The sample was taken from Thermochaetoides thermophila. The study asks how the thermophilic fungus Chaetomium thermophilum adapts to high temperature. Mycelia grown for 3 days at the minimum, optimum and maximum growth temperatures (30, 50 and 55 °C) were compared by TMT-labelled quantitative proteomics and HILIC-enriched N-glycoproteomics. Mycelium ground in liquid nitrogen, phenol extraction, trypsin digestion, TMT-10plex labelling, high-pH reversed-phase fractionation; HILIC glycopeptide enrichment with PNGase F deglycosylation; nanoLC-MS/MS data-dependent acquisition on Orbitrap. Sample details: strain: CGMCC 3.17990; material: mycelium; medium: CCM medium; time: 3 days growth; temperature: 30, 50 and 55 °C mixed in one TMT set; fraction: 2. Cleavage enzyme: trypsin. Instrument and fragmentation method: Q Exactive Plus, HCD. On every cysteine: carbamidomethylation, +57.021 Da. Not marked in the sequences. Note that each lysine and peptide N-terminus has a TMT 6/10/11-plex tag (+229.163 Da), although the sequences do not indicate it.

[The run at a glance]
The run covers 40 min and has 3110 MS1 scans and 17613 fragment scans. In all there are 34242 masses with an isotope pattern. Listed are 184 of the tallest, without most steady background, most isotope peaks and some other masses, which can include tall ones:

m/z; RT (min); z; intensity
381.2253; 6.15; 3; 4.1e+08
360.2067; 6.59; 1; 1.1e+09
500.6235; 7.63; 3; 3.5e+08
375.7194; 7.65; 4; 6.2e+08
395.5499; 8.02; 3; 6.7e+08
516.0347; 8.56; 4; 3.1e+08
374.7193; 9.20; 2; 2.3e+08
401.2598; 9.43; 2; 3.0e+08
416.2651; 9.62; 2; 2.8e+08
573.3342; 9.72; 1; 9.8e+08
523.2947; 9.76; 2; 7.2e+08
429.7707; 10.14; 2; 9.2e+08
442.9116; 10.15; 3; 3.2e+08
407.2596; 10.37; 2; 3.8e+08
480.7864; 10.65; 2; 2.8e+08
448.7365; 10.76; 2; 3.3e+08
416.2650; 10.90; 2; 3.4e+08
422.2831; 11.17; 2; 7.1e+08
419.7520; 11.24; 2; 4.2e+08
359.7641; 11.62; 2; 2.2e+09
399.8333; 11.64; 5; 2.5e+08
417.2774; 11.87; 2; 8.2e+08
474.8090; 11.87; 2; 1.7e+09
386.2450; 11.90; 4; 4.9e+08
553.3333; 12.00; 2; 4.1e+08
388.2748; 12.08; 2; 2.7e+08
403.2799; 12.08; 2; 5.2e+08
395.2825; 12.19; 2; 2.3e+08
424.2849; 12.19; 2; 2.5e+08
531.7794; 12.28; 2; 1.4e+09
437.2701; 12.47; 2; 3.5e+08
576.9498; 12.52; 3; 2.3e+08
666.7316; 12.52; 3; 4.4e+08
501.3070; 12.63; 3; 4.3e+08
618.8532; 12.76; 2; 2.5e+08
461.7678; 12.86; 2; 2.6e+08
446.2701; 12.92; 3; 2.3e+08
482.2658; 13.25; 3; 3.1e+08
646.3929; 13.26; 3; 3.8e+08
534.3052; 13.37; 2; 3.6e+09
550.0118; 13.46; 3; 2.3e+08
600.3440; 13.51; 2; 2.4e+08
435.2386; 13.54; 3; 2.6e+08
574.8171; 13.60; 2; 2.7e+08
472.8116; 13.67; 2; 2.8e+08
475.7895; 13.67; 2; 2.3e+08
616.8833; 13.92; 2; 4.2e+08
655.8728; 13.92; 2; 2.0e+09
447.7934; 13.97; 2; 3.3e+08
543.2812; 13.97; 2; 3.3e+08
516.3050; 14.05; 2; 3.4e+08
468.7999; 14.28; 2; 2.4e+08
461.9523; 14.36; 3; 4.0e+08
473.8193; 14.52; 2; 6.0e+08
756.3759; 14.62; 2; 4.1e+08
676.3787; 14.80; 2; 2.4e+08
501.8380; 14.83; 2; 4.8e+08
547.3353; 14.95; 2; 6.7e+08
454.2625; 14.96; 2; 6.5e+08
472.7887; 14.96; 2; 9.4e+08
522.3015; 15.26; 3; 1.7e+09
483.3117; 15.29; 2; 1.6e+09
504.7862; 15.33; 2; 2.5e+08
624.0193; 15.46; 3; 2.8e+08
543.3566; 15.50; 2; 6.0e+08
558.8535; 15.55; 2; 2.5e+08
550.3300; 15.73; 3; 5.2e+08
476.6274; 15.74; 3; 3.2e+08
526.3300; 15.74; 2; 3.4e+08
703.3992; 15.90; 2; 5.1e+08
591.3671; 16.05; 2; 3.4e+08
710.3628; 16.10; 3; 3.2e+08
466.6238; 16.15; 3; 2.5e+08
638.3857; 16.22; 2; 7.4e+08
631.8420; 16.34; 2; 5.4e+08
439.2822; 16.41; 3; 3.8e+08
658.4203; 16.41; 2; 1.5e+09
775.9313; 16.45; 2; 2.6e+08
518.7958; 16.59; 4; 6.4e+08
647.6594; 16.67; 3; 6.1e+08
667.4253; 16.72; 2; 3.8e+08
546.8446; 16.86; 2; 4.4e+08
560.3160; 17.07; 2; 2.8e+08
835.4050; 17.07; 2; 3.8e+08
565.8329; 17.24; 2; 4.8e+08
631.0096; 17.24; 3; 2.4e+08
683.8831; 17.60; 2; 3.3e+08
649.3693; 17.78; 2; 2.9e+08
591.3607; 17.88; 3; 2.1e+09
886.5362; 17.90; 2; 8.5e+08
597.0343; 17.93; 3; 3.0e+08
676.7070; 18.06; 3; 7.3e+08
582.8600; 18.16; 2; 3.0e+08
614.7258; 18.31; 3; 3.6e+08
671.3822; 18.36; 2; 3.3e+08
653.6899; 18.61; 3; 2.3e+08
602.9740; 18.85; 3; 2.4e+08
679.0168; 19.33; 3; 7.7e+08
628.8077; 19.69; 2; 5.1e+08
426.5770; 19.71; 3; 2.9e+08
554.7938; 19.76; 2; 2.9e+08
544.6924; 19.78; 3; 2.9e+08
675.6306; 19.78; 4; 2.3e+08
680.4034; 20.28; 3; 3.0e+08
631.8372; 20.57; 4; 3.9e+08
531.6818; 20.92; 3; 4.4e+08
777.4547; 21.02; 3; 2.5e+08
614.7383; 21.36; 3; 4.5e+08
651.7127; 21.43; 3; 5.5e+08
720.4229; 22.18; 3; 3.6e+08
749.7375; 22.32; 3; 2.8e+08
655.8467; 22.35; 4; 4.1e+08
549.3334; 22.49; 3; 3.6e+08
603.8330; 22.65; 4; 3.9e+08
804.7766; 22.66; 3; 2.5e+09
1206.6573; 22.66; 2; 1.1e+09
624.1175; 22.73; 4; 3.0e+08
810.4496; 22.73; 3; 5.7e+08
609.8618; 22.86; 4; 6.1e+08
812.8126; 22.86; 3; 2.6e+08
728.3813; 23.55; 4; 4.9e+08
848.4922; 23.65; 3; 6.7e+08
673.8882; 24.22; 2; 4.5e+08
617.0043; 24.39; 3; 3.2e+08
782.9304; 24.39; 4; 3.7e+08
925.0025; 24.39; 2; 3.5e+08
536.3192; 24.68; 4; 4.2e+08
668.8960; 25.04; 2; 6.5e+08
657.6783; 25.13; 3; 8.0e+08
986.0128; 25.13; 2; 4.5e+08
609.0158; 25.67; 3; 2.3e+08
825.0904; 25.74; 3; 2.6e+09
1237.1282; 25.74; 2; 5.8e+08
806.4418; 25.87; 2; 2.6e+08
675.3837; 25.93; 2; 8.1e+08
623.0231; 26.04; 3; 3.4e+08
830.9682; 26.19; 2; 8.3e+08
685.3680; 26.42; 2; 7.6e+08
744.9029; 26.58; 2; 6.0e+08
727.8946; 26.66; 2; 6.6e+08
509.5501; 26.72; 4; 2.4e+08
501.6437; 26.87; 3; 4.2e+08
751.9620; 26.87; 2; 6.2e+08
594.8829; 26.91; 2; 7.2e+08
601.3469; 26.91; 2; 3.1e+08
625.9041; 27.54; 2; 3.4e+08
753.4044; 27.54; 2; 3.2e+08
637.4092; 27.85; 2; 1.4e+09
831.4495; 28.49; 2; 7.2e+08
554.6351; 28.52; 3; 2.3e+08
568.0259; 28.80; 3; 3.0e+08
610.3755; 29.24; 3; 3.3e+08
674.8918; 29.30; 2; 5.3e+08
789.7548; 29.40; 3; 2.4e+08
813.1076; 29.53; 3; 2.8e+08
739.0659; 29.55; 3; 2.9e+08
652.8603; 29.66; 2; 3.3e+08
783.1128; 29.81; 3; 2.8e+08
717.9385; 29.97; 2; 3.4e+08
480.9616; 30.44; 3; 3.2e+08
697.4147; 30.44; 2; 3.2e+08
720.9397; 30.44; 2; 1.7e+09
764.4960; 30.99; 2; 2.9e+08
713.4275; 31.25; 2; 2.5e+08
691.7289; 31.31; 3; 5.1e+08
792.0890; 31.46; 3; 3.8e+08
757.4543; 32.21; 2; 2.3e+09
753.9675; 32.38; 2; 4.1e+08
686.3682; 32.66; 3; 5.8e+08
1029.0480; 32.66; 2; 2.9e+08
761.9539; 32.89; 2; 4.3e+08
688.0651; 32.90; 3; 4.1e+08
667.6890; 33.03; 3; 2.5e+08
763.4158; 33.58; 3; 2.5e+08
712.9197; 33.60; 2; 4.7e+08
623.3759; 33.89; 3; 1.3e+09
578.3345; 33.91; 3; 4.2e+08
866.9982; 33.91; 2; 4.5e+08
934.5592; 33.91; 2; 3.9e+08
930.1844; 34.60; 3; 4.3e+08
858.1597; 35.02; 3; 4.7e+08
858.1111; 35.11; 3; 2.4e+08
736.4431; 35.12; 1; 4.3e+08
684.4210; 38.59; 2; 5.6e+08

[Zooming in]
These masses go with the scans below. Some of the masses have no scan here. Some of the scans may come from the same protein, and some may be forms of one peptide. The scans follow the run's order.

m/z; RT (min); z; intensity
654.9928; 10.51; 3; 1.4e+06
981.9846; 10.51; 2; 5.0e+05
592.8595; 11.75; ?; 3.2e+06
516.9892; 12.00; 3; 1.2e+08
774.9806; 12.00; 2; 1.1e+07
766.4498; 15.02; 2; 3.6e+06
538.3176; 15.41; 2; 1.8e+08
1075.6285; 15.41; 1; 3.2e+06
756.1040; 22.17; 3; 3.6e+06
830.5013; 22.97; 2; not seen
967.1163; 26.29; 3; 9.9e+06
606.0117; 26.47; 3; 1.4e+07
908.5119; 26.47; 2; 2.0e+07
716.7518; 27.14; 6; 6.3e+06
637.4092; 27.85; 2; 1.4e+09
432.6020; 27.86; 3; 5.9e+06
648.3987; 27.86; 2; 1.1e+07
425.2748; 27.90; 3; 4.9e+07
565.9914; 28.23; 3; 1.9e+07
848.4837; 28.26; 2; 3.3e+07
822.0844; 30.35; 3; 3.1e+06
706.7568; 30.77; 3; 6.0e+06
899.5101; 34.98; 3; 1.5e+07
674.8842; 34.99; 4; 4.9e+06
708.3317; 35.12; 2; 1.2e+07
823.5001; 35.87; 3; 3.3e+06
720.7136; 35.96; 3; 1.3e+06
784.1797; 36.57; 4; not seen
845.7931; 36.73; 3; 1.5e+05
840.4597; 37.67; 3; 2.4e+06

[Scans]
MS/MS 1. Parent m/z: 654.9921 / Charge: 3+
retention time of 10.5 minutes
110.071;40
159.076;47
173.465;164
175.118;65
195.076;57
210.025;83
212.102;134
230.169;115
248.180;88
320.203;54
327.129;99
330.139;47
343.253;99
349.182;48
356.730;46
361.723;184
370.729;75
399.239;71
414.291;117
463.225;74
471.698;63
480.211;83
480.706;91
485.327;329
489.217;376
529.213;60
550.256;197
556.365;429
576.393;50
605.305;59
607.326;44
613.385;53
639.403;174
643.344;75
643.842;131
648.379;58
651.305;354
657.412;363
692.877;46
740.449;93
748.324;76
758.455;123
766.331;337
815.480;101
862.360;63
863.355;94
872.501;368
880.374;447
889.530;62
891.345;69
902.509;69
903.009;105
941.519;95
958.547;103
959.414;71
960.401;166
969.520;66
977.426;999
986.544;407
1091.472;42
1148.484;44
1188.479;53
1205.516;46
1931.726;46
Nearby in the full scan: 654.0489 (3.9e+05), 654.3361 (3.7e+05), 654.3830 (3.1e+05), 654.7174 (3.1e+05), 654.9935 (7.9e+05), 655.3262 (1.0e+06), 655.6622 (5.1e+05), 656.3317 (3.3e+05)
Ion assignments: 175.118: y1 +R | 349.182: y3 +SS | 463.225: y4 +N | 550.256: y5 +S | 651.305: y6 +T | 766.331: y7 +D | 880.374: y8 +N | 977.426: y9 +P | 489.217: y9²⁺ | 1091.472: y10 +N | 1148.484: y11 +G | 1205.516: y12 +G | 343.253: b1 +I | 414.291: b2 +A | 485.327: b3 +A | 556.365: b4 +A | 657.412: b5 +T | 758.455: b6 +T | 815.480: b7 +G | 872.501: b8 +G | 986.544: b9 +N | 748.324: y7-H2O | 862.360: y8-H2O | 863.355: y8-NH3 | 959.414: y9-H2O | 960.401: y9-NH3 | 480.211: y9-H2O²⁺ | 480.706: y9-NH3²⁺ | 1188.479: y12-NH3 | 639.403: b5-H2O | 740.449: b6-H2O | 969.520: b9-NH3 | 958.547: a9 | 159.076: internal TG | 212.102: internal NP | 327.129: internal PND | 330.139: internal TGGN | 230.169: intact tag
Interpretation: IAAATTGGNPNDTSNSSR (confidence 0.99)

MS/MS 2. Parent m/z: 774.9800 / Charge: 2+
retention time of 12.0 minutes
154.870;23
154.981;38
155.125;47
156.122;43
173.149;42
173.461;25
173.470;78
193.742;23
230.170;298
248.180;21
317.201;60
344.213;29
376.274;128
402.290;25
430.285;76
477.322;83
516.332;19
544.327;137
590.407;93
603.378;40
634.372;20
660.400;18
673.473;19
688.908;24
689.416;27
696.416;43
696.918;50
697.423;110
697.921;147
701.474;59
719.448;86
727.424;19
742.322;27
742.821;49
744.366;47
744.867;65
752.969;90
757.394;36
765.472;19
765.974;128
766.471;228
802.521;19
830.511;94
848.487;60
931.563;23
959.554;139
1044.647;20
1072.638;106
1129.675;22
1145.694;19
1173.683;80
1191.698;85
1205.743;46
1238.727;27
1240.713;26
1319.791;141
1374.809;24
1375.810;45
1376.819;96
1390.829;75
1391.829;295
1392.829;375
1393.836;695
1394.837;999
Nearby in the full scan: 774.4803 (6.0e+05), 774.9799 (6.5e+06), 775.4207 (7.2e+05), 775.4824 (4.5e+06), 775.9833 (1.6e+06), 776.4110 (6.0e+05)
Ion assignments: 376.274: y1 +K | 477.322: y2 +T | 590.407: y3 +L | 719.448: y4 +E | 848.487: y5 +E | 1205.743: y6 +K | 603.378: y6²⁺ | 344.213: b1 +N | 701.474: b2 +K | 830.511: b3 +E | 959.554: b4 +E | 1072.638: b5 +L | 1173.683: b6 +T | 673.473: a2 | 802.521: a3 | 931.563: a4 | 1044.647: a5 | 1145.694: a6 | 765.974: precursor-H2O²⁺ | 766.471: precursor-NH3²⁺ | 230.170: intact tag
Interpretation: NKEELTK (confidence 0.99)

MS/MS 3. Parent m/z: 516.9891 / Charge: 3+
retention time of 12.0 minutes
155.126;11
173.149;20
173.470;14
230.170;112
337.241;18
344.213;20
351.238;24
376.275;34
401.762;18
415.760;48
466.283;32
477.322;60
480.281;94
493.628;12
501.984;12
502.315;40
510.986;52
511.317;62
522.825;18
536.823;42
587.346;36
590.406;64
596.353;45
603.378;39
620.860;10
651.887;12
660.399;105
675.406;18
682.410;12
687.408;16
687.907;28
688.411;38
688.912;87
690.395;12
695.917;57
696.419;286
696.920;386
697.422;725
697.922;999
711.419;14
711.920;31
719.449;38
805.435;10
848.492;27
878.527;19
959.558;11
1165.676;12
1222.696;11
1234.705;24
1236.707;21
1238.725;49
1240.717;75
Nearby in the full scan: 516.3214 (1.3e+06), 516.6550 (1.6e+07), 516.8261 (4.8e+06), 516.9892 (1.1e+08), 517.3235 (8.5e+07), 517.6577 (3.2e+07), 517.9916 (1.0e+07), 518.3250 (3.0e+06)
Same neutral mass as scan 2, in a different charge state and at about the same time. Recurring here: that scan's b1, b4, y1, y2, y3, y4, y5 and y6²⁺.
Ion assignments: 376.275: y1 +K | 477.322: y2 +T | 590.406: y3 +L | 719.449: y4 +E | 848.492: y5 +E | 603.378: y6²⁺ +K | 344.213: b1 +N | 351.238: b2²⁺ +K | 415.760: b3²⁺ +E | 959.558: b4 +E | 480.281: b4²⁺ | 536.823: b5²⁺ +L | 587.346: b6²⁺ +T | 510.986: precursor-H2O³⁺ | 511.317: precursor-NH3³⁺ | 230.170: intact tag
Interpretation: NKEELTK (confidence 0.99)

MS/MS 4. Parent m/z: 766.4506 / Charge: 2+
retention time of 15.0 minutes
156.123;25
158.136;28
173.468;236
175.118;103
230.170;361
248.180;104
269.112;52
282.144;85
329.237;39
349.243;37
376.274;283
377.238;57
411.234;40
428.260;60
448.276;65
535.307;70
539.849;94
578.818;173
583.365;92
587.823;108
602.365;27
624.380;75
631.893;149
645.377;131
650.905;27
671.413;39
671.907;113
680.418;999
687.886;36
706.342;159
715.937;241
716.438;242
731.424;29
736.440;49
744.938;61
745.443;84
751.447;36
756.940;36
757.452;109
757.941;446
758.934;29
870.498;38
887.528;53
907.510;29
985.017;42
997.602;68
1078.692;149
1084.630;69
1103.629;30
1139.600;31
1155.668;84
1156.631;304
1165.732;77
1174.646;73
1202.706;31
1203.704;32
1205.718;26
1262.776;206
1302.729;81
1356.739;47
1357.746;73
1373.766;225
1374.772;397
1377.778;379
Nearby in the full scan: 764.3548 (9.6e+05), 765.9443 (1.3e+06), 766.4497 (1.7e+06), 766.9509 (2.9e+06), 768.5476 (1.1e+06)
Ion assignments: 376.274: y1 +K | 645.377: y4 +PGD | 997.602: y7 +PVR | 1084.630: y8 +S | 1155.668: y9 +A | 377.238: b1 +F | 448.276: b2 +A | 535.307: b3 +S | 731.424: b5 +PV | 887.528: b6 +R | 1156.631: b9 +PGD | 578.818: b9²⁺ | 870.498: b6-NH3 | 1139.600: b9-NH3 | 349.243: a1 | 757.452: precursor-H2O²⁺ | 757.941: precursor-NH3²⁺ | 230.170: intact tag
Interpretation: FASPVRPGDK (confidence 0.99)

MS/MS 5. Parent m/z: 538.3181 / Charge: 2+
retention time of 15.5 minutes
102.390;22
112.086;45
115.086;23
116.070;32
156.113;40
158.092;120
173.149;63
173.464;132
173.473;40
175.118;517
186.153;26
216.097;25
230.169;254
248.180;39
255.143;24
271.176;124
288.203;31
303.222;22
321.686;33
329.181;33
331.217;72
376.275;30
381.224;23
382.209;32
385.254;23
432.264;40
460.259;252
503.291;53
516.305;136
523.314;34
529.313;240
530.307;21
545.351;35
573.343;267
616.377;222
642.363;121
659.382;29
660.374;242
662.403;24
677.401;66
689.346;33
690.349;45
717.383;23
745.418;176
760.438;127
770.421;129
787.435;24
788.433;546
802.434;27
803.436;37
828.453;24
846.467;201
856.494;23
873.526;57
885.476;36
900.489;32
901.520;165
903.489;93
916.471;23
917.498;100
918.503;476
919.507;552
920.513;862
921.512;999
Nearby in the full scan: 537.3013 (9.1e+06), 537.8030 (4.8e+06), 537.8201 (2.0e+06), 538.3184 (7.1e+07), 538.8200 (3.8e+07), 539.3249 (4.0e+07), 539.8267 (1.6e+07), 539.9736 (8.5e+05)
Ion assignments: 175.118: y1 +R | 288.203: y2 +L | 503.291: y4 +SQ | 616.377: y5 +L | 745.418: y6 +E | 331.217: b1 +T | 460.259: b2 +E | 573.343: b3 +L | 660.374: b4 +S | 788.433: b5 +Q | 901.520: b6 +L | 158.092: y1-NH3 | 271.176: y2-NH3 | 642.363: b4-H2O | 770.421: b5-H2O | 303.222: a1 | 432.264: a2 | 545.351: a3 | 760.438: a5 | 873.526: a6 | 529.313: precursor-H2O²⁺ | 216.097: internal SQ | 329.181: internal LSQ | 112.086: imm. R-NH3 | 230.169: intact tag
Interpretation: TELSQLR (confidence 0.99)

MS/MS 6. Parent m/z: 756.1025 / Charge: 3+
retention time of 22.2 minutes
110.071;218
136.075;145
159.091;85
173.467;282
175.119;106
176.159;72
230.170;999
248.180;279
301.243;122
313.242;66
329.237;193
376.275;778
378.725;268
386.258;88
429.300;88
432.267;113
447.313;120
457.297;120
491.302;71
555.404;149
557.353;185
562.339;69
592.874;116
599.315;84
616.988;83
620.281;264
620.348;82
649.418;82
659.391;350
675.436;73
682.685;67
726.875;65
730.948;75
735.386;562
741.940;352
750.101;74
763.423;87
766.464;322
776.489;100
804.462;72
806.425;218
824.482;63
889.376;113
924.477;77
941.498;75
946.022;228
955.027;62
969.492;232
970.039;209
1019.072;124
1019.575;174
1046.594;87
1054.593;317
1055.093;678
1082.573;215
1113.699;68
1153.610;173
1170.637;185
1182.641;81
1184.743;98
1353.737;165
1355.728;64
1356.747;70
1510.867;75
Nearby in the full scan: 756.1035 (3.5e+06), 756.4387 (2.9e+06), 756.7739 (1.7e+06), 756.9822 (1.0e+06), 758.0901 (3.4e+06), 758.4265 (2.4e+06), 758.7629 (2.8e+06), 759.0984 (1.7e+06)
Ion assignments: 376.275: y1 +K | 491.302: y2 +D | 562.339: y3 +A | 659.391: y4 +P | 378.725: y5²⁺ +P | 1113.699: y6 +K | 557.353: y6²⁺ | 1184.743: y7 +A | 592.874: y7²⁺ | 649.418: y8²⁺ +L | 730.948: y9²⁺ +Y | 766.464: y10²⁺ +A | 329.237: b1 +V | 386.258: b2 +G | 457.297: b3 +A | 735.386: b5 +YD | 806.425: b6 +A | 969.492: b7 +Y | 1082.573: b8 +L | 1153.610: b9 +A | 1510.867: b10 +K | 804.462: b11²⁺ +P | 946.022: b14²⁺ +PAD | 301.243: a1 | 429.300: a3 | 941.498: a7 | 750.101: precursor-H2O³⁺ | 136.075: imm. Y | 230.170: intact tag
Interpretation: VGAYDAYLAKPPADK (confidence 0.99)

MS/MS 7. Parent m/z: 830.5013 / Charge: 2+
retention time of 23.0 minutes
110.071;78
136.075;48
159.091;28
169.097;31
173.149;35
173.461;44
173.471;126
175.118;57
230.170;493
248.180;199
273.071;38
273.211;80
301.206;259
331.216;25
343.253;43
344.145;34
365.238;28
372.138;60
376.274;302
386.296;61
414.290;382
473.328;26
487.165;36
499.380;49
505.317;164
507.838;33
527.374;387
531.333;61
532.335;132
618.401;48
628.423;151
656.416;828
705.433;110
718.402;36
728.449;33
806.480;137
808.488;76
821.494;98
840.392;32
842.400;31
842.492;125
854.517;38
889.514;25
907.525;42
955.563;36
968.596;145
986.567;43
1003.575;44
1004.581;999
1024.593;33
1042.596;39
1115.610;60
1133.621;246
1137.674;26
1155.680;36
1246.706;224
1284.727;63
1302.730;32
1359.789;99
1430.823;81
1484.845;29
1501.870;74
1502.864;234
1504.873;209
Ion assignments: 376.274: y1 +K | 505.317: y2 +E | 618.401: y3 +I | 705.433: y4 +S | 806.480: y5 +T | 907.525: y6 +T | 1004.581: y7 +P | 1133.621: y8 +Q(+0.98) | 1246.706: y9 +L | 1359.789: y10 +L | 301.206: b1 +A | 414.290: b2 +L | 527.374: b3 +L | 656.416: b4 +Q(+0.98) | 854.517: b6 +PT | 955.563: b7 +T | 1042.596: b8 +S | 1155.680: b9 +I | 1284.727: b10 +E | 889.514: y6-H2O | 986.567: y7-H2O | 1115.610: y8-H2O | 1024.593: b8-H2O | 1137.674: b9-H2O | 273.211: a1 | 386.296: a2 | 499.380: a3 | 628.423: a4 | 821.494: precursor-H2O²⁺ | 230.170: intact tag
Interpretation: ALLQ(+0.98)PTTSIEK (confidence 0.99)

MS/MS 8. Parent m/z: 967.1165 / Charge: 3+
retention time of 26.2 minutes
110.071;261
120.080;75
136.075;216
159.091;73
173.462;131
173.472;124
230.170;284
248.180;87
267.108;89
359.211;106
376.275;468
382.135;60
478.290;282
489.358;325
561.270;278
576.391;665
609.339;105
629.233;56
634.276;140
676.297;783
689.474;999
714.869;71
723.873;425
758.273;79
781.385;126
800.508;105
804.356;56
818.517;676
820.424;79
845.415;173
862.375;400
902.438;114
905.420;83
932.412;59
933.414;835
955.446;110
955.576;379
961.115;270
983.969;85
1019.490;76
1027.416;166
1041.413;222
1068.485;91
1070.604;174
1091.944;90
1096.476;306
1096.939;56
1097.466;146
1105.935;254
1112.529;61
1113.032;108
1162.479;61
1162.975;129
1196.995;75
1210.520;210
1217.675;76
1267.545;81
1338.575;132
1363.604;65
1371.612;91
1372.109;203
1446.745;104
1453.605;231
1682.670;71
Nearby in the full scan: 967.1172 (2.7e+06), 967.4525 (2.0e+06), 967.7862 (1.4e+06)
Ion assignments: 376.275: y1 +K | 489.358: y2 +L | 576.391: y3 +S | 689.474: y4 +L | 818.517: y5 +E | 955.576: y6 +H | 478.290: y6²⁺ | 1070.604: y7 +D | 1217.675: y8 +F | 609.339: y8²⁺ | 1446.745: y11 +GGD | 723.873: y11²⁺ | 781.385: y12²⁺ +D | 845.415: y14²⁺ +GA | 902.438: y15²⁺ +N | 983.969: y16²⁺ +Y | 1019.490: y17²⁺ +A | 1112.529: y18²⁺ +W | 359.211: b1 +E | 561.270: b3 +SD | 676.297: b4 +D | 862.375: b5 +W | 933.414: b6 +A | 1096.476: b7 +Y | 1210.520: b8 +N | 1267.545: b9 +G | 1338.575: b10 +A | 1453.605: b11 +D | 1682.670: b14 +GGD | 1041.413: b17²⁺ +FDH | 1105.935: b18²⁺ +E | 1162.479: b19²⁺ +L | 800.508: y5-H2O | 714.869: y11-H2O²⁺ | 1096.939: b18-H2O²⁺ | 1196.995: b20-H2O²⁺ | 905.420: a6 | 1068.485: a7 | 961.115: precursor-H2O³⁺ | 267.108: internal HE | 382.135: internal DHE | 110.071: imm. H | 120.080: imm. F | 136.075: imm. Y | 159.091: imm. W | 230.170: intact tag | 1113.032: y18²⁺ M+1 | 1162.975: b19²⁺ M+1
Interpretation: ESDDWAYNGADGGDFDHELSLK (confidence 0.99)

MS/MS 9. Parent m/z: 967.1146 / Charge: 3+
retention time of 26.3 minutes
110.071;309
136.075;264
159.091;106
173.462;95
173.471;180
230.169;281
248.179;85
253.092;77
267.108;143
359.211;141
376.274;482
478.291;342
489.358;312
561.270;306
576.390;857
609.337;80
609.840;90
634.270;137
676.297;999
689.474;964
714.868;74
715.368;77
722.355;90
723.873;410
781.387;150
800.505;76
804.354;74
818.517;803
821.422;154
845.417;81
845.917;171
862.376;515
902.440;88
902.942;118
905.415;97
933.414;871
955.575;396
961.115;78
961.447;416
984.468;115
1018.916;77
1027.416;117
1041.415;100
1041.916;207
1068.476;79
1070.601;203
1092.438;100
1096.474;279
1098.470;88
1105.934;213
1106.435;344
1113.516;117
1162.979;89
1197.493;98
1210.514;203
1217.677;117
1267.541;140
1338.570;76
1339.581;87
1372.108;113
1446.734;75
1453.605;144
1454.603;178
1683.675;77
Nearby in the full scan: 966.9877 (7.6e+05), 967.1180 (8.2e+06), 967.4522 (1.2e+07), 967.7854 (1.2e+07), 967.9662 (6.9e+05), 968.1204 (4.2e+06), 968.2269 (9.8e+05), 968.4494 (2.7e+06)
Same precursor as scan 8 and at about the same time. Recurring here: scan 8's y7, y8, y8²⁺, y11, y11²⁺, y12²⁺, y14²⁺ and y15²⁺.
Ion assignments: 376.274: y1 +K | 489.358: y2 +L | 576.390: y3 +S | 689.474: y4 +L | 818.517: y5 +E | 955.575: y6 +H | 478.291: y6²⁺ | 1070.601: y7 +D | 1217.677: y8 +F | 609.337: y8²⁺ | 1446.734: y11 +GGD | 723.873: y11²⁺ | 781.387: y12²⁺ +D | 845.417: y14²⁺ +GA | 902.440: y15²⁺ +N | 359.211: b1 +E | 561.270: b3 +SD | 676.297: b4 +D | 862.376: b5 +W | 933.414: b6 +A | 1096.474: b7 +Y | 1210.514: b8 +N | 1267.541: b9 +G | 1338.570: b10 +A | 1453.605: b11 +D | 1041.415: b17²⁺ | 1105.934: b18²⁺ +E | 800.505: y5-H2O | 714.868: y11-H2O²⁺ | 1197.493: b20-NH3²⁺ | 905.415: a6 | 1068.476: a7 | 961.115: precursor-H2O³⁺ | 961.447: precursor-NH3³⁺ | 253.092: internal DH | 267.108: internal HE | 110.071: imm. H | 136.075: imm. Y | 159.091: imm. W | 230.169: intact tag | 609.840: y8²⁺ M+1 | 715.368: y11-H2O²⁺ M+1 | 902.942: y15²⁺ M+1 | 1041.916: b17²⁺ M+1 | 1106.435: b18²⁺ M+1 | 1339.581: b10 M+1 | 1454.603: b11 M+1
Interpretation: ESDDWAYNGADGGDFDHELSLK (confidence 0.99)

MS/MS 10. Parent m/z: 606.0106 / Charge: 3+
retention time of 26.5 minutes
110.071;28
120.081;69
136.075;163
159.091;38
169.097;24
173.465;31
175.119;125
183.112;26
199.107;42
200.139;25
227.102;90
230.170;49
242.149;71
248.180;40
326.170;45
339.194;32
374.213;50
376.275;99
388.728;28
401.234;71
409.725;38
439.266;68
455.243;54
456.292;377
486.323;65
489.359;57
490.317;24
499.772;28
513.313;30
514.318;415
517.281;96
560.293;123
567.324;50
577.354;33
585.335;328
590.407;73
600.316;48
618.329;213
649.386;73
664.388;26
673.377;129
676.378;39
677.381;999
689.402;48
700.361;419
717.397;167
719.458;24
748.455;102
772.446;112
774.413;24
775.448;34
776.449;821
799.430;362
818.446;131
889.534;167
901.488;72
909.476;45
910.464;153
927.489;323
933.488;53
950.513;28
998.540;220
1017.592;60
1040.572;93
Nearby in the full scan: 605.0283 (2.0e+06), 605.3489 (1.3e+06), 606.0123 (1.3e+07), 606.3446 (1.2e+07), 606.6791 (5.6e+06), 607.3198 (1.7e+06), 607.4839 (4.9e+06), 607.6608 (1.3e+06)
Ion assignments: 175.119: y1 +R | 456.292: y4 +PAL | 585.335: y5 +E | 700.361: y6 +D | 799.430: y7 +V | 927.489: y8 +Q | 1040.572: y9 +I | 401.234: b2 +NG | 514.318: b3 +I | 677.381: b4 +Y | 776.449: b5 +V | 889.534: b6 +I | 1017.592: b7 +Q | 439.266: y4-NH3 | 567.324: y5-H2O | 909.476: y8-H2O | 910.464: y8-NH3 | 455.243: y8-H2O²⁺ | 486.323: a3 | 649.386: a4 | 748.455: a5 | 169.097: internal PA | 199.107: internal EP-CO | 227.102: internal EP | 242.149: internal IQ | 136.075: imm. Y | 230.170: intact tag
Interpretation: NGIYVIQVDEPALR (confidence 0.99)

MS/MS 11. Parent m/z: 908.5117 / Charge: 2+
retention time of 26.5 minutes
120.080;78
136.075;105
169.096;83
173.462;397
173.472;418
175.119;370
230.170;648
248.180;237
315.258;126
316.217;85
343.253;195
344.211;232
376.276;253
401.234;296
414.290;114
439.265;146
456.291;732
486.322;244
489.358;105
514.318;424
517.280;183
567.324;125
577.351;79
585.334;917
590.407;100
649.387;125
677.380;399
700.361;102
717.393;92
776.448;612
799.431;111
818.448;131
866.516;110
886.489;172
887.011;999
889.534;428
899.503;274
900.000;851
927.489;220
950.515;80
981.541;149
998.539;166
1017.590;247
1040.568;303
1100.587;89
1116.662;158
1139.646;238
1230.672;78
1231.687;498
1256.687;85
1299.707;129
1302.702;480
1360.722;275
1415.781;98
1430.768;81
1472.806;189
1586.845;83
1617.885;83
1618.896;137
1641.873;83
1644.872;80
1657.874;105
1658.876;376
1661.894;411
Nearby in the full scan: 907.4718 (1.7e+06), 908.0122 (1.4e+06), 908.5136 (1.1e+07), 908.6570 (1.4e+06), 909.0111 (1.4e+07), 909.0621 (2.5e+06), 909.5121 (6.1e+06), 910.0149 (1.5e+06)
Same neutral mass as scan 10, at another charge and at about the same time. Shared peaks include that scan's b7, y1, y4, y5, y6, y7, y8 and y9.
Ion assignments: 175.119: y1 +R | 456.291: y4 +PAL | 585.334: y5 +E | 700.361: y6 +D | 799.431: y7 +V | 927.489: y8 +Q | 1040.568: y9 +I | 1139.646: y10 +V | 1302.702: y11 +Y | 1415.781: y12 +I | 1472.806: y13 +G | 344.211: b1 +N | 401.234: b2 +G | 514.318: b3 +I | 677.380: b4 +Y | 776.448: b5 +V | 889.534: b6 +I | 1017.590: b7 +Q | 1116.662: b8 +V | 1231.687: b9 +D | 1360.722: b10 +E | 439.265: y4-NH3 | 567.324: y5-H2O | 316.217: a1 | 486.322: a3 | 649.387: a4 | 899.503: precursor-H2O²⁺ | 900.000: precursor-NH3²⁺ | 169.096: internal PA | 136.075: imm. Y | 230.170: intact tag
Interpretation: NGIYVIQVDEPALR (confidence 0.99)

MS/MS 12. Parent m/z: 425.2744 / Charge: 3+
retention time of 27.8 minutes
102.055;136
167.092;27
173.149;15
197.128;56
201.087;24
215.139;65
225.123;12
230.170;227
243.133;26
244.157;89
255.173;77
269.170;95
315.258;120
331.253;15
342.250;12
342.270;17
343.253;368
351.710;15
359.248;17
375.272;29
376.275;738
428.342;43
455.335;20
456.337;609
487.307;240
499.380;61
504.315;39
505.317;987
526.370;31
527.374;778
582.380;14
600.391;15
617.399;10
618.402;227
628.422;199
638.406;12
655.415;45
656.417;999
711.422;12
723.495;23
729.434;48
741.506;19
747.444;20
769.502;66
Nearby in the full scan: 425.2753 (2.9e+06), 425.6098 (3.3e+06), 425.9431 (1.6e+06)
Ion assignments: 376.275: y1 +K | 505.317: y2 +E | 618.402: y3 +L | 747.444: y4 +E | 343.253: b1 +I | 456.337: b2 +L | 527.374: b3 +A | 656.417: b4 +E | 769.502: b5 +L | 359.248: y1-NH3 | 487.307: y2-H2O | 244.157: y2-H2O²⁺ | 600.391: y3-H2O | 729.434: y4-H2O | 638.406: b4-H2O | 315.258: a1 | 428.342: a2 | 499.380: a3 | 628.422: a4 | 741.506: a5 | 201.087: internal AE | 215.139: internal EL-CO | 225.123: internal EL-H2O | 243.133: internal EL | 102.055: imm. E | 230.170: intact tag
Interpretation: ILAELEK (confidence 0.60); LLAEIEK (confidence 0.30); LLAELEK (confidence 0.05)

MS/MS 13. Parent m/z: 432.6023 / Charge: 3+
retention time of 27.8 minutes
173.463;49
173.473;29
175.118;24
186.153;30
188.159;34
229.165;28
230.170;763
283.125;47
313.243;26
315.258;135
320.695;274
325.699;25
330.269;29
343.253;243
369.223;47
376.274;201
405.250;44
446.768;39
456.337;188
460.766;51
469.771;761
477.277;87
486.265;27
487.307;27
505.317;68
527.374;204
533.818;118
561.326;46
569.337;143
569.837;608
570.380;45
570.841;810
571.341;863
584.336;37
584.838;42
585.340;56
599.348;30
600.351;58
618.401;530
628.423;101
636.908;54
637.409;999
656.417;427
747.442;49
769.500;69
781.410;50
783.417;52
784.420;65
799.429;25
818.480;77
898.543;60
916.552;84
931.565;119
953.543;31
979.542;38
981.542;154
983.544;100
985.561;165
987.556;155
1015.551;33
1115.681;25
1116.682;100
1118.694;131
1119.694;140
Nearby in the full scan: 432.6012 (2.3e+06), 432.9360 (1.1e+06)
Ion assignments: 376.274: y1 +K | 505.317: y2 +E | 618.401: y3 +L | 953.543: y6 +LAE(+21.98) | 477.277: y6²⁺ | 343.253: b1 +I | 456.337: b2 +L | 527.374: b3 +A | 487.307: y2-H2O | 315.258: a1 | 230.170: intact tag
Interpretation: ILAELEK, carrying a sodium ion in place of a proton (+21.982 Da) at an undetermined site (confidence 0.90)

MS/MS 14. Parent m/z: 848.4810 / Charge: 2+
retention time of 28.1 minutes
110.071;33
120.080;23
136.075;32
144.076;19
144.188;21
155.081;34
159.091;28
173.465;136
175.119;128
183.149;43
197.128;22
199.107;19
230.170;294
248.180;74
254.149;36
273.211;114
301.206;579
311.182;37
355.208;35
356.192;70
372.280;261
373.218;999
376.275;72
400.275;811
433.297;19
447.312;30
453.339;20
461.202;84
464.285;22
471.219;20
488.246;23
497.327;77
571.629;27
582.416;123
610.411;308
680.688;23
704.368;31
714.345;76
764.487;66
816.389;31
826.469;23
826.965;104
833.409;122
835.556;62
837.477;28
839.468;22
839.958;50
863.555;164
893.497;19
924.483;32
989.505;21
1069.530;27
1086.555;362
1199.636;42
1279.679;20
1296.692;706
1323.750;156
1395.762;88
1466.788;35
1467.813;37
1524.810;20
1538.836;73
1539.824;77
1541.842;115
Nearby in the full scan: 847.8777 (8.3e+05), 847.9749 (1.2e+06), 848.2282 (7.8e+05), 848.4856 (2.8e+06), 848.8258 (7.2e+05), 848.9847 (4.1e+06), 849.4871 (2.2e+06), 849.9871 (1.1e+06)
Ion assignments: 175.119: y1 +R | 373.218: y3 +PT | 488.246: y4 +D | 833.409: y7 +PTF | 989.505: y9 +GV | 1086.555: y10 +P | 1199.636: y11 +I | 1296.692: y12 +P | 1395.762: y13 +V | 301.206: b1 +A | 400.275: b2 +V | 497.327: b3 +P | 610.411: b4 +I | 764.487: b6 +PG | 863.555: b7 +V | 1323.750: b11 | 355.208: y3-H2O | 356.192: y3-NH3 | 471.219: y4-NH3 | 816.389: y7-NH3 | 1069.530: y10-NH3 | 273.211: a1 | 372.280: a2 | 582.416: a4 | 835.556: a7 | 155.081: internal PG | 197.128: internal VP | 199.107: internal PT | 254.149: internal PGV | 461.202: internal PTFD | 464.285: internal PIPGV | 120.080: imm. F | 230.170: intact tag
Interpretation: AVPIPGVPTFDPTR (confidence 0.99)

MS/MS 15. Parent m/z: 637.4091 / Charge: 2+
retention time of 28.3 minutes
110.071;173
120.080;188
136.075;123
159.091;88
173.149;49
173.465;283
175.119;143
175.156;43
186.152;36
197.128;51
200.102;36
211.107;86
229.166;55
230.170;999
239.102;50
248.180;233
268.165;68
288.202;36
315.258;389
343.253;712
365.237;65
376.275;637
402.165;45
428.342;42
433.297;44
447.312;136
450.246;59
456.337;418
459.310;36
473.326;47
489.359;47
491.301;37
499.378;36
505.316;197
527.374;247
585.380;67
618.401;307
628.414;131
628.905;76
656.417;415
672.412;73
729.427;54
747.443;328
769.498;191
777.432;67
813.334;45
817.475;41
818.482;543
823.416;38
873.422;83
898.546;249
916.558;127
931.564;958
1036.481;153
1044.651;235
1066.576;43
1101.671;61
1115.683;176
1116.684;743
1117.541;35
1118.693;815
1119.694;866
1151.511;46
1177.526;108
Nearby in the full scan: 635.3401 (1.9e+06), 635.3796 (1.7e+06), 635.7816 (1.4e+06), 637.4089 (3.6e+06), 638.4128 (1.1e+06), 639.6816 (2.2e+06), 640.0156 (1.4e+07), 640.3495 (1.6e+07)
Against scan 13, this peptide measures about 21.98 Da lighter. The peaks in common include scan 13's b1, b2, b3, y1, y2 and y3. Moved by the same mass: that scan's y6 to 931.564.
Ion assignments: 376.275: y1 +K | 505.316: y2 +E | 618.401: y3 +L | 747.443: y4 +E | 818.482: y5 +A | 931.564: y6 +L | 343.253: b1 +I | 456.337: b2 +L | 527.374: b3 +A | 656.417: b4 +E | 769.498: b5 +L | 898.546: b6 +E | 729.427: y4-H2O | 315.258: a1 | 428.342: a2 | 499.378: a3 | 230.170: intact tag
Interpretation: ILAELEK (confidence 0.60); LLAEIEK (confidence 0.30); LLAELEK (confidence 0.05)

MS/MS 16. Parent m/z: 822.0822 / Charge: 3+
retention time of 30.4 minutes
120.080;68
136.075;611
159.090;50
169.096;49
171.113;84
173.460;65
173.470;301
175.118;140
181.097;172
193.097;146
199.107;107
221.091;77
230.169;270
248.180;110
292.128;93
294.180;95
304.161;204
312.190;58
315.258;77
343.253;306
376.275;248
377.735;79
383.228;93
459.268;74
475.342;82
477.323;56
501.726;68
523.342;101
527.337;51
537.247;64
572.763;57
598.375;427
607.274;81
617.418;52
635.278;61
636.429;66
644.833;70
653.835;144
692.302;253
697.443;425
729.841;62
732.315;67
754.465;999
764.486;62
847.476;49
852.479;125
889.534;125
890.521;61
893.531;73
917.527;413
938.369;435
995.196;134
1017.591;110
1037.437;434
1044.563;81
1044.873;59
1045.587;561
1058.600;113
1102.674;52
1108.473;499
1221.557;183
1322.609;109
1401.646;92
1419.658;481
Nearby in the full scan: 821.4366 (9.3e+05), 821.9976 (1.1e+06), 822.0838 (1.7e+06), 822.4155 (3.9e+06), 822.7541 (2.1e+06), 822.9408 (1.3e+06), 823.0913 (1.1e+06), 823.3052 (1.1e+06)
Ion assignments: 175.118: y1 +R | 304.161: y2 +E | 635.278: y5 +AMQ(+0.98) | 692.302: y6 +G | 938.369: y8 +DM | 1037.437: y9 +V | 1108.473: y10 +A | 1221.557: y11 +L | 1322.609: y12 +T | 1419.658: y13 +P | 343.253: b1 +I | 527.337: b3 +PS | 598.375: b4 +A | 697.443: b5 +V | 754.465: b6 +G | 917.527: b7 +Y | 1045.587: b8 +Q | 1401.646: y13-H2O | 315.258: a1 | 889.534: a7 | 1017.591: a8 | 171.113: internal AV | 181.097: internal PT-H2O | 193.097: internal GY-CO | 199.107: internal PT | 221.091: internal GY | 292.128: internal YQ | 294.180: internal PTL-H2O | 312.190: internal PTL | 383.228: internal PTLA | 136.075: imm. Y | 230.169: intact tag
Interpretation: IPSAVGYQPTLAVDMGAMQ(+0.98)ER (confidence 0.98)

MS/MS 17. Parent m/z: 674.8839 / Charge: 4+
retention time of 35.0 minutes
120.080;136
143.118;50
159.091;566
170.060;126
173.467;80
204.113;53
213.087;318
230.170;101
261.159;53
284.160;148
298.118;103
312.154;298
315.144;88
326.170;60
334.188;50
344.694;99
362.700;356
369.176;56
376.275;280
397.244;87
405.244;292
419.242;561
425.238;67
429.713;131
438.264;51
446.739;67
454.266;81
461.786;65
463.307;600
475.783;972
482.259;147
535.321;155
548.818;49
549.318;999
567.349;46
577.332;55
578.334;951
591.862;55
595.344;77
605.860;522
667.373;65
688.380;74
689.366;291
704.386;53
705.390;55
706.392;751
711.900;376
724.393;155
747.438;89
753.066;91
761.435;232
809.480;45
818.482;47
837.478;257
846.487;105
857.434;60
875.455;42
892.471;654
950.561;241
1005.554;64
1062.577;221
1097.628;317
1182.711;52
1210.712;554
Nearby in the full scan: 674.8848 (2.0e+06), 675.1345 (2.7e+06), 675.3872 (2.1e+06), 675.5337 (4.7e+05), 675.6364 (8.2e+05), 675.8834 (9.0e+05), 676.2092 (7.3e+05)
Ion assignments: 376.275: y1 +K | 463.307: y2 +S | 578.334: y3 +N(+0.98) | 706.392: y4 +Q | 892.471: y5 +W | 446.739: y5²⁺ | 1005.554: y6 +I | 1062.577: y7 +G | 438.264: b2 +AH | 667.373: b5 +TGA | 334.188: b5²⁺ | 724.393: b6 +G | 362.700: b6²⁺ | 837.478: b7 +I | 419.242: b7²⁺ | 950.561: b8 +L | 475.783: b8²⁺ | 1097.628: b9 +F | 549.318: b9²⁺ | 1210.712: b10 +L | 605.860: b10²⁺ | 711.900: b12²⁺ +PD | 761.435: b13²⁺ +V | 846.487: b15²⁺ +IG | 688.380: y4-H2O | 689.366: y4-NH3 | 344.694: y4-H2O²⁺ | 809.480: a7 | 1182.711: a10 | 213.087: internal PD | 261.159: internal LF | 312.154: internal PDV | 315.144: internal WQ | 326.170: internal LPD | 425.238: internal LPDV | 482.259: internal PDVIG | 595.344: internal PDVIGI | 120.080: imm. F | 159.091: imm. W | 230.170: intact tag
Interpretation: AHTGAGILFLPDVIGIWQN(+0.98)SK (confidence 0.99)

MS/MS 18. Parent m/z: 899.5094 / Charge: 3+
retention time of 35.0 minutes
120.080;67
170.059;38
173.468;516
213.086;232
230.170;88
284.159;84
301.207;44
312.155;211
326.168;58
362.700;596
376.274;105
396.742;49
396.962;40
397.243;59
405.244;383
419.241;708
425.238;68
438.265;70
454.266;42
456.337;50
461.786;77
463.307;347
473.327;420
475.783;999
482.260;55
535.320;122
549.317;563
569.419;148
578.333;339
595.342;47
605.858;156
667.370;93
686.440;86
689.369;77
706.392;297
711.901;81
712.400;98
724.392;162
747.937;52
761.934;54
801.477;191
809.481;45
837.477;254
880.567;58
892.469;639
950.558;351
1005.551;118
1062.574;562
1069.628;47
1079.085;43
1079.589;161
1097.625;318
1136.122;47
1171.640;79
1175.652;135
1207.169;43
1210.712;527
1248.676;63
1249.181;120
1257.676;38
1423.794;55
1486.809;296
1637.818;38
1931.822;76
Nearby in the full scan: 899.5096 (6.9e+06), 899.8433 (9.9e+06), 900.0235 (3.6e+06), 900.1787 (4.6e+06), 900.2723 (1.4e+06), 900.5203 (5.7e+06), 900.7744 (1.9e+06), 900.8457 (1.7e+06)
Same neutral mass as scan 17, at another charge and at about the same time. Shared peaks include scan 17's b12²⁺, y1, y2, y3, y4, y5, y6 and y7.
Ion assignments: 376.274: y1 +K | 463.307: y2 +S | 578.333: y3 +N(+0.98) | 706.392: y4 +Q | 892.469: y5 +W | 1005.551: y6 +I | 1062.574: y7 +G | 1175.652: y8 +I | 1486.809: y11 +PDV | 301.207: b1 +A | 438.265: b2 +H | 667.370: b5 +TGA | 724.392: b6 +G | 362.700: b6²⁺ | 837.477: b7 +I | 419.241: b7²⁺ | 950.558: b8 +L | 475.783: b8²⁺ | 1097.625: b9 +F | 549.317: b9²⁺ | 1210.712: b10 +L | 605.858: b10²⁺ | 711.901: b12²⁺ +PD | 689.369: y4-NH3 | 809.481: a7 | 1069.628: a9 | 213.086: internal PD | 312.155: internal PDV | 326.168: internal LPD | 425.238: internal LPDV | 482.260: internal PDVIG | 595.342: internal PDVIGI | 120.080: imm. F | 230.170: intact tag | 712.400: b12²⁺ M+1
Interpretation: AHTGAGILFLPDVIGIWQN(+0.98)SK (confidence 0.99)

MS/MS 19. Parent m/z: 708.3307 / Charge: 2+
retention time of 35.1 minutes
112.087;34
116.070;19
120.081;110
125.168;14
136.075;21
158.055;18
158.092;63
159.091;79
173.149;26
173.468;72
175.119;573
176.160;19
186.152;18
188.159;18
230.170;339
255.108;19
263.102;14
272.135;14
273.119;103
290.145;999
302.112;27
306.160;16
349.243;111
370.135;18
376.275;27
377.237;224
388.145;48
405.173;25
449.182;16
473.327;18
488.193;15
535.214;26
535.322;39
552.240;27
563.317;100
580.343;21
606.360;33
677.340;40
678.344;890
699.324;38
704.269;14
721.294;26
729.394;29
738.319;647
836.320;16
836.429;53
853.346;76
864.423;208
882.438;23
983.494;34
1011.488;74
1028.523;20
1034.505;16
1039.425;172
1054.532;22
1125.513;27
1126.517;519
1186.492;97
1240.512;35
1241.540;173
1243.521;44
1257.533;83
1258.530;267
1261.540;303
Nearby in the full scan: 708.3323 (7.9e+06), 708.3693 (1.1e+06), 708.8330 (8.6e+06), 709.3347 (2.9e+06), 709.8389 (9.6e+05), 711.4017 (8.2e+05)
Ion assignments: 175.119: y1 +R | 290.145: y2 +D | 405.173: y3 +D | 552.240: y4 +F | 738.319: y5 +W | 853.346: y6 +D | 1039.425: y7 +W | 377.237: b1 +F | 563.317: b2 +W | 678.344: b3 +D | 864.423: b4 +W | 1011.488: b5 +F | 1126.517: b6 +D | 1241.540: b7 +D | 158.092: y1-NH3 | 272.135: y2-H2O | 273.119: y2-NH3 | 388.145: y3-NH3 | 535.214: y4-NH3 | 721.294: y5-NH3 | 836.320: y6-NH3 | 349.243: a1 | 535.322: a2 | 836.429: a4 | 983.494: a5 | 699.324: precursor-H2O²⁺ | 263.102: internal FD | 302.112: internal WD | 449.182: internal DWF | 488.193: internal WDW | 112.087: imm. R-NH3 | 120.081: imm. F | 159.091: imm. W | 230.170: intact tag
Interpretation: FWDWFDDR (confidence 0.99)

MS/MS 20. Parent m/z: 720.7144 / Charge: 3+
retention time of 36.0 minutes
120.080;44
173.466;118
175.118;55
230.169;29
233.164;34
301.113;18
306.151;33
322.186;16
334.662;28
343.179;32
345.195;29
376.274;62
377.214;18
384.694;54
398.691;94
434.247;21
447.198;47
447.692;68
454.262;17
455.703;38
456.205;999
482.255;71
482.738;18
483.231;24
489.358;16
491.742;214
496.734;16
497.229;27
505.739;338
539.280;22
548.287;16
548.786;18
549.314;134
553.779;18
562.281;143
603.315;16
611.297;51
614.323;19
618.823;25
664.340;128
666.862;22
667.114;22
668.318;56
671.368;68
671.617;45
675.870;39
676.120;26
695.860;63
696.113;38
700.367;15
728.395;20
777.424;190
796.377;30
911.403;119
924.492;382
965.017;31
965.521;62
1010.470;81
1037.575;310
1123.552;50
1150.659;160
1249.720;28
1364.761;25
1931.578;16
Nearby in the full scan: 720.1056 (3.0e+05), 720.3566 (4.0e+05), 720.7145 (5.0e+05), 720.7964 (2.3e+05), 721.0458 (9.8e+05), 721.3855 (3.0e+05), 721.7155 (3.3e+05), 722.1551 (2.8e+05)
Ion assignments: 175.118: y1 +R | 322.186: y2 +F | 549.314: y4 +NI | 664.340: y5 +D | 777.424: y6 +I | 924.492: y7 +F | 1037.575: y8 +L | 1150.659: y9 +L | 1249.720: y10 +V | 1364.761: y11 +D | 345.195: b1 +D | 482.255: b2 +H | 611.297: b3 +E | 306.151: b3²⁺ | 668.318: b4 +G | 334.662: b4²⁺ | 796.377: b5 +Q | 398.691: b5²⁺ | 911.403: b6 +D | 456.205: b6²⁺ | 1010.470: b7 +V | 505.739: b7²⁺ | 1123.552: b8 +L | 562.281: b8²⁺ | 618.823: b9²⁺ +L | 447.198: b6-H2O²⁺ | 447.692: b6-NH3²⁺ | 496.734: b7-H2O²⁺ | 497.229: b7-NH3²⁺ | 454.262: a2 | 301.113: internal GQD | 120.080: imm. F | 230.169: intact tag
Interpretation: DHEGQDVLLFIDNIFR (confidence 0.99)

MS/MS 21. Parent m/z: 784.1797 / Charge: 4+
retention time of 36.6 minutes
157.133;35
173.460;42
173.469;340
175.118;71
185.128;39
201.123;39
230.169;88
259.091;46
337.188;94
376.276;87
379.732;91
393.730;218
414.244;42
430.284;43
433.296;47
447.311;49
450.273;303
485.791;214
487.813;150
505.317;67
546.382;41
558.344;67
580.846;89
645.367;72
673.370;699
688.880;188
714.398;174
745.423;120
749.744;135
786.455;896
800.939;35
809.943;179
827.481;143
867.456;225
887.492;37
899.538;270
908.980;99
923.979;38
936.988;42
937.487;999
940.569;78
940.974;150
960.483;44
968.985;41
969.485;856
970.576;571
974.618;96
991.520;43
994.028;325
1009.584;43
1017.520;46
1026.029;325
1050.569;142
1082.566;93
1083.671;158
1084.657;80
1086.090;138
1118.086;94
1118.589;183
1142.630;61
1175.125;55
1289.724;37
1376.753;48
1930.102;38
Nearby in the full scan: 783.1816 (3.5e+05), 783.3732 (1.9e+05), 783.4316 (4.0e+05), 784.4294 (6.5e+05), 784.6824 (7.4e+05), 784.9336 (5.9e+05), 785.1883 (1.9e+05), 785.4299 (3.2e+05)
Ion assignments: 175.118: y1 +R | 974.618: y6 | 487.813: y6²⁺ | 580.846: y8²⁺ +AD | 1289.724: y9 +E | 645.367: y9²⁺ | 1376.753: y10 +S | 688.880: y10²⁺ | 745.423: y11²⁺ +L | 809.943: y12²⁺ +E | 867.456: y13²⁺ +D | 940.974: y14²⁺ +M(+15.99) | 969.485: y15²⁺ +G | 1026.029: y16²⁺ +L | 1082.566: y17²⁺ +I | 1118.086: y18²⁺ +A | 430.284: b2 +SL | 558.344: b3 +Q | 673.370: b4 +D | 786.455: b5 +I | 899.538: b6 +I | 970.576: b7 +A | 800.939: y12-H2O²⁺ | 908.980: y14-CH4SO²⁺ | 937.487: y15-CH4SO²⁺ | 960.483: y15-H2O²⁺ | 994.028: y16-CH4SO²⁺ | 1017.520: y16-NH3²⁺ | 1050.569: y17-CH4SO²⁺ | 1086.090: y18-CH4SO²⁺ | 157.133: internal IA-CO | 185.128: internal IA | 201.123: internal LS | 230.169: intact tag | 1118.589: y18²⁺ M+1
Interpretation: SLQDIIAILGM(+15.99)DELSEADKLTVER (confidence 0.99)

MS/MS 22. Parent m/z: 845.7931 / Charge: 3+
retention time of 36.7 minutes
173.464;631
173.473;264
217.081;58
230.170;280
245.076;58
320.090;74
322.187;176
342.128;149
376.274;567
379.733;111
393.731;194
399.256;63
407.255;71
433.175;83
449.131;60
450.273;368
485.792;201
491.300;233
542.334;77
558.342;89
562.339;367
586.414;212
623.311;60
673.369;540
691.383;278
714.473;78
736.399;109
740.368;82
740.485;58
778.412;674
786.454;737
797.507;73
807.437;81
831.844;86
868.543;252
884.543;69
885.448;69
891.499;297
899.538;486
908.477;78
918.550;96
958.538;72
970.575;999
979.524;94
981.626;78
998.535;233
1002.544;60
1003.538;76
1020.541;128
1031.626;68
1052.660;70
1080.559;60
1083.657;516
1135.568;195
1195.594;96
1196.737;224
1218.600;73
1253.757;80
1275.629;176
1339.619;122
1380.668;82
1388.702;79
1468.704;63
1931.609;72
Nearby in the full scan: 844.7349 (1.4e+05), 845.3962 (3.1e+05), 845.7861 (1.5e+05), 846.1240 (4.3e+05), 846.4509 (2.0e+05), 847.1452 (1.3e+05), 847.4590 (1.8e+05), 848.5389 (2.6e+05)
Relative to scan 21, this peptide measures about 598.33 Da lighter. The peaks in common include that scan's b3, b4, b5, b6 and b7. Moved by the same mass: that scan's y9 to 691.383 (y4 here), y10 to 778.412 (y5 here).
Ion assignments: 376.274: y1 +K | 491.300: y2 +D | 562.339: y3 +A | 691.383: y4 +E | 778.412: y5 +S | 891.499: y6 +L | 1020.541: y7 +E | 1135.568: y8 +D | 1339.619: y10 +GM(+15.99) | 558.342: b3 +SLQ | 673.369: b4 +D | 786.454: b5 +I | 899.538: b6 +I | 970.575: b7 +A | 1083.657: b8 +I | 1196.737: b9 +L | 1253.757: b10 +G | 1218.600: y9-CH4SO | 1275.629: y10-CH4SO | 1388.702: y11-CH4SO | 217.081: internal SE | 245.076: internal DE | 320.090: internal GM(+15.99)D | 433.175: internal LGM(+15.99)D | 449.131: internal GM(+15.99)DE | 230.170: intact tag
Interpretation: SLQDIIAILGM(+15.99)DELSEADK (confidence 0.99)

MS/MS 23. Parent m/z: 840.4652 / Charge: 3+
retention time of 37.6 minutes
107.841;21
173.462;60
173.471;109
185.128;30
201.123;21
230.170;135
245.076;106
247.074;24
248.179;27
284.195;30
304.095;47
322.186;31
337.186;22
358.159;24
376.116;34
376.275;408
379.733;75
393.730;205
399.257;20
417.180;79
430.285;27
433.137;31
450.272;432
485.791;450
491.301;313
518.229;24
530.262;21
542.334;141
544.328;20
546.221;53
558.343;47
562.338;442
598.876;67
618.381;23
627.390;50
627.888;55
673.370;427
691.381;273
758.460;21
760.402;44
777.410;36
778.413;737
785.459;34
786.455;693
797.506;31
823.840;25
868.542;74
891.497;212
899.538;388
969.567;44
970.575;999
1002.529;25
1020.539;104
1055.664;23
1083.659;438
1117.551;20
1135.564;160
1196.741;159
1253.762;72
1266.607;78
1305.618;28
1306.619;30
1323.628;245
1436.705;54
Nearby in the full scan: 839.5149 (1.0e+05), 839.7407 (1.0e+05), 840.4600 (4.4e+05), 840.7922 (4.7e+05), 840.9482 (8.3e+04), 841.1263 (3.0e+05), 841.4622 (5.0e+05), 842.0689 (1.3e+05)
Compared with scan 22, this peptide measures about 15.98 Da lighter. The peaks in common include that scan's y1, y2, y3, y4, y5, y6, y7 and y8. Shifted by that mass: scan 22's y10 to 1323.628.
Ion assignments: 376.275: y1 +K | 491.301: y2 +D | 562.338: y3 +A | 691.381: y4 +E | 778.413: y5 +S | 891.497: y6 +L | 1020.539: y7 +E | 1135.564: y8 +D | 1266.607: y9 +M | 1323.628: y10 +G | 1436.705: y11 +L | 430.285: b2 +SL | 558.343: b3 +Q | 673.370: b4 +D | 786.455: b5 +I | 899.538: b6 +I | 970.575: b7 +A | 1083.659: b8 +I | 1196.741: b9 +L | 1253.762: b10 +G | 544.328: y3-H2O | 337.186: y4-H2O²⁺ | 760.402: y5-H2O | 1002.529: y7-H2O | 1117.551: y8-H2O | 1305.618: y10-H2O | 758.460: a5 | 1055.664: a8 | 185.128: internal IA | 201.123: internal LS | 245.076: internal DE | 247.074: internal MD | 284.195: internal ILG | 304.095: internal GMD | 358.159: internal DEL | 376.116: internal MDE | 417.180: internal LGMD | 433.137: internal GMDE | 230.170: intact tag | 1306.619: y10-H2O M+1
Interpretation: SLQDIIAILGMDELSEADK (confidence 0.90)

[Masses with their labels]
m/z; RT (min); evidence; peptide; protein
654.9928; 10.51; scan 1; IAAATTGGNPNDTSNSSR; 3-hydroxybutyryl-CoA dehydrogenase-like protein (G0S824)
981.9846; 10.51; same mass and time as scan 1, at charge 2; IAAATTGGNPNDTSNSSR; 3-hydroxybutyryl-CoA dehydrogenase-like protein (G0S824)
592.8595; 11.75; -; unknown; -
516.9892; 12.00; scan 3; NKEELTK; Dolichyl-diphosphooligosaccharide--protein glycosyltransferase subunit STT3 (G0S0D7)
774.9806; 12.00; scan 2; NKEELTK; Dolichyl-diphosphooligosaccharide--protein glycosyltransferase subunit STT3 (G0S0D7)
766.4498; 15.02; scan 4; FASPVRPGDK; Uncharacterized protein (G0SHS2)
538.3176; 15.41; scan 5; TELSQLR; Dolichyl-diphosphooligosaccharide--protein glycosyltransferase subunit STT3 (G0S0D7)
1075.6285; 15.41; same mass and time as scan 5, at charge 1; TELSQLR; Dolichyl-diphosphooligosaccharide--protein glycosyltransferase subunit STT3 (G0S0D7)
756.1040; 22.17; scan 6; VGAYDAYLAKPPADK; Putative cytoplasm protein (G0S8P8)
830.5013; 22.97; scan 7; ALLQ(+0.98)PTTSIEK; 3-hydroxybutyryl-CoA dehydrogenase-like protein (G0S824)
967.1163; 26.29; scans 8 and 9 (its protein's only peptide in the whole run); ESDDWAYNGADGGDFDHELSLK; Mannan endo-1,4-beta-mannosidase A (G0RYT9) (rests on one peptide)
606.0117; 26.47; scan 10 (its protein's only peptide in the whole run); NGIYVIQVDEPALR; 5-methyltetrahydropteroyltriglutamate--homocysteine S-methyltransferase (G0S4R4) (rests on one peptide)
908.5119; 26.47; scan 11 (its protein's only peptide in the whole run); NGIYVIQVDEPALR; 5-methyltetrahydropteroyltriglutamate--homocysteine S-methyltransferase (G0S4R4) (rests on one peptide)
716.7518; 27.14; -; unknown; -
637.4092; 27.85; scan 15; ILAELEK (I or L uncertain); ATP synthase subunit beta (G0RYC9)
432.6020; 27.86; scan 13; ILAELEK plus a sodium ion in place of a proton (+21.982 Da), site not determined; ATP synthase subunit beta (G0RYC9)
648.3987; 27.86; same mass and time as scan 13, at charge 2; ILAELEK and a sodium ion in place of a proton (+21.982 Da), position not fixed by the fragments; ATP synthase subunit beta (G0RYC9)
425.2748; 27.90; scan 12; ILAELEK (I or L uncertain); ATP synthase subunit beta (G0RYC9)
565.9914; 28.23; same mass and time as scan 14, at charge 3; AVPIPGVPTFDPTR; Uncharacterized protein (G0SHS2)
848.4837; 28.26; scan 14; AVPIPGVPTFDPTR; Uncharacterized protein (G0SHS2)
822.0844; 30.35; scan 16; IPSAVGYQPTLAVDMGAMQ(+0.98)ER; ATP synthase subunit beta (G0RYC9)
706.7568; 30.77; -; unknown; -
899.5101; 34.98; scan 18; AHTGAGILFLPDVIGIWQN(+0.98)SK; Putative cytoplasm protein (G0S8P8)
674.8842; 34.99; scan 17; AHTGAGILFLPDVIGIWQN(+0.98)SK; Putative cytoplasm protein (G0S8P8)
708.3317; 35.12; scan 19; FWDWFDDR; Dolichyl-diphosphooligosaccharide--protein glycosyltransferase subunit STT3 (G0S0D7)
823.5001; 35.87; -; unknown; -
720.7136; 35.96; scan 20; DHEGQDVLLFIDNIFR; ATP synthase subunit beta (G0RYC9)
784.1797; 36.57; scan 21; SLQDIIAILGM(+15.99)DELSEADKLTVER; ATP synthase subunit beta (G0RYC9)
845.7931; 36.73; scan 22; SLQDIIAILGM(+15.99)DELSEADK; ATP synthase subunit beta (G0RYC9)
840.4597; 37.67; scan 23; SLQDIIAILGMDELSEADK; ATP synthase subunit beta (G0RYC9)

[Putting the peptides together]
- Scans 1 and 7: 2 peptides of 3-hydroxybutyryl-CoA dehydrogenase-like protein (CTHT_0029120, G0S824, Chaetomium thermophilum). These scans cover residues 96-106 and 153-170 of its 318 residues.
- Scans 2, 3, 5 and 19: 3 peptides of Dolichyl-diphosphooligosaccharide--protein glycosyltransferase subunit STT3 (CTHT_0009650, G0S0D7, Chaetomium thermophilum). These scans cover residues 16-22, 29-35 and 263-270 of its 935 residues.
- Scans 4 and 14: 2 peptides of Uncharacterized protein (CTHT_0073170, G0SHS2, Chaetomium thermophilum). These scans cover residues 75-88 and 253-262 of its 310 residues.
- Scans 6, 17 and 18: 2 peptides of Putative cytoplasm protein (CTHT_0039900, G0S8P8, Chaetomium thermophilum). These scans cover residues 27-62 of its 252 residues.
- Scans 12, 13, 15, 16, 20, 21, 22 and 23: 5 peptides of ATP synthase subunit beta (CTHT_0006240, G0RYC9, Chaetomium thermophilum). These scans cover residues 287-302, 317-337, 425-448 and 515-521 of its 524 residues.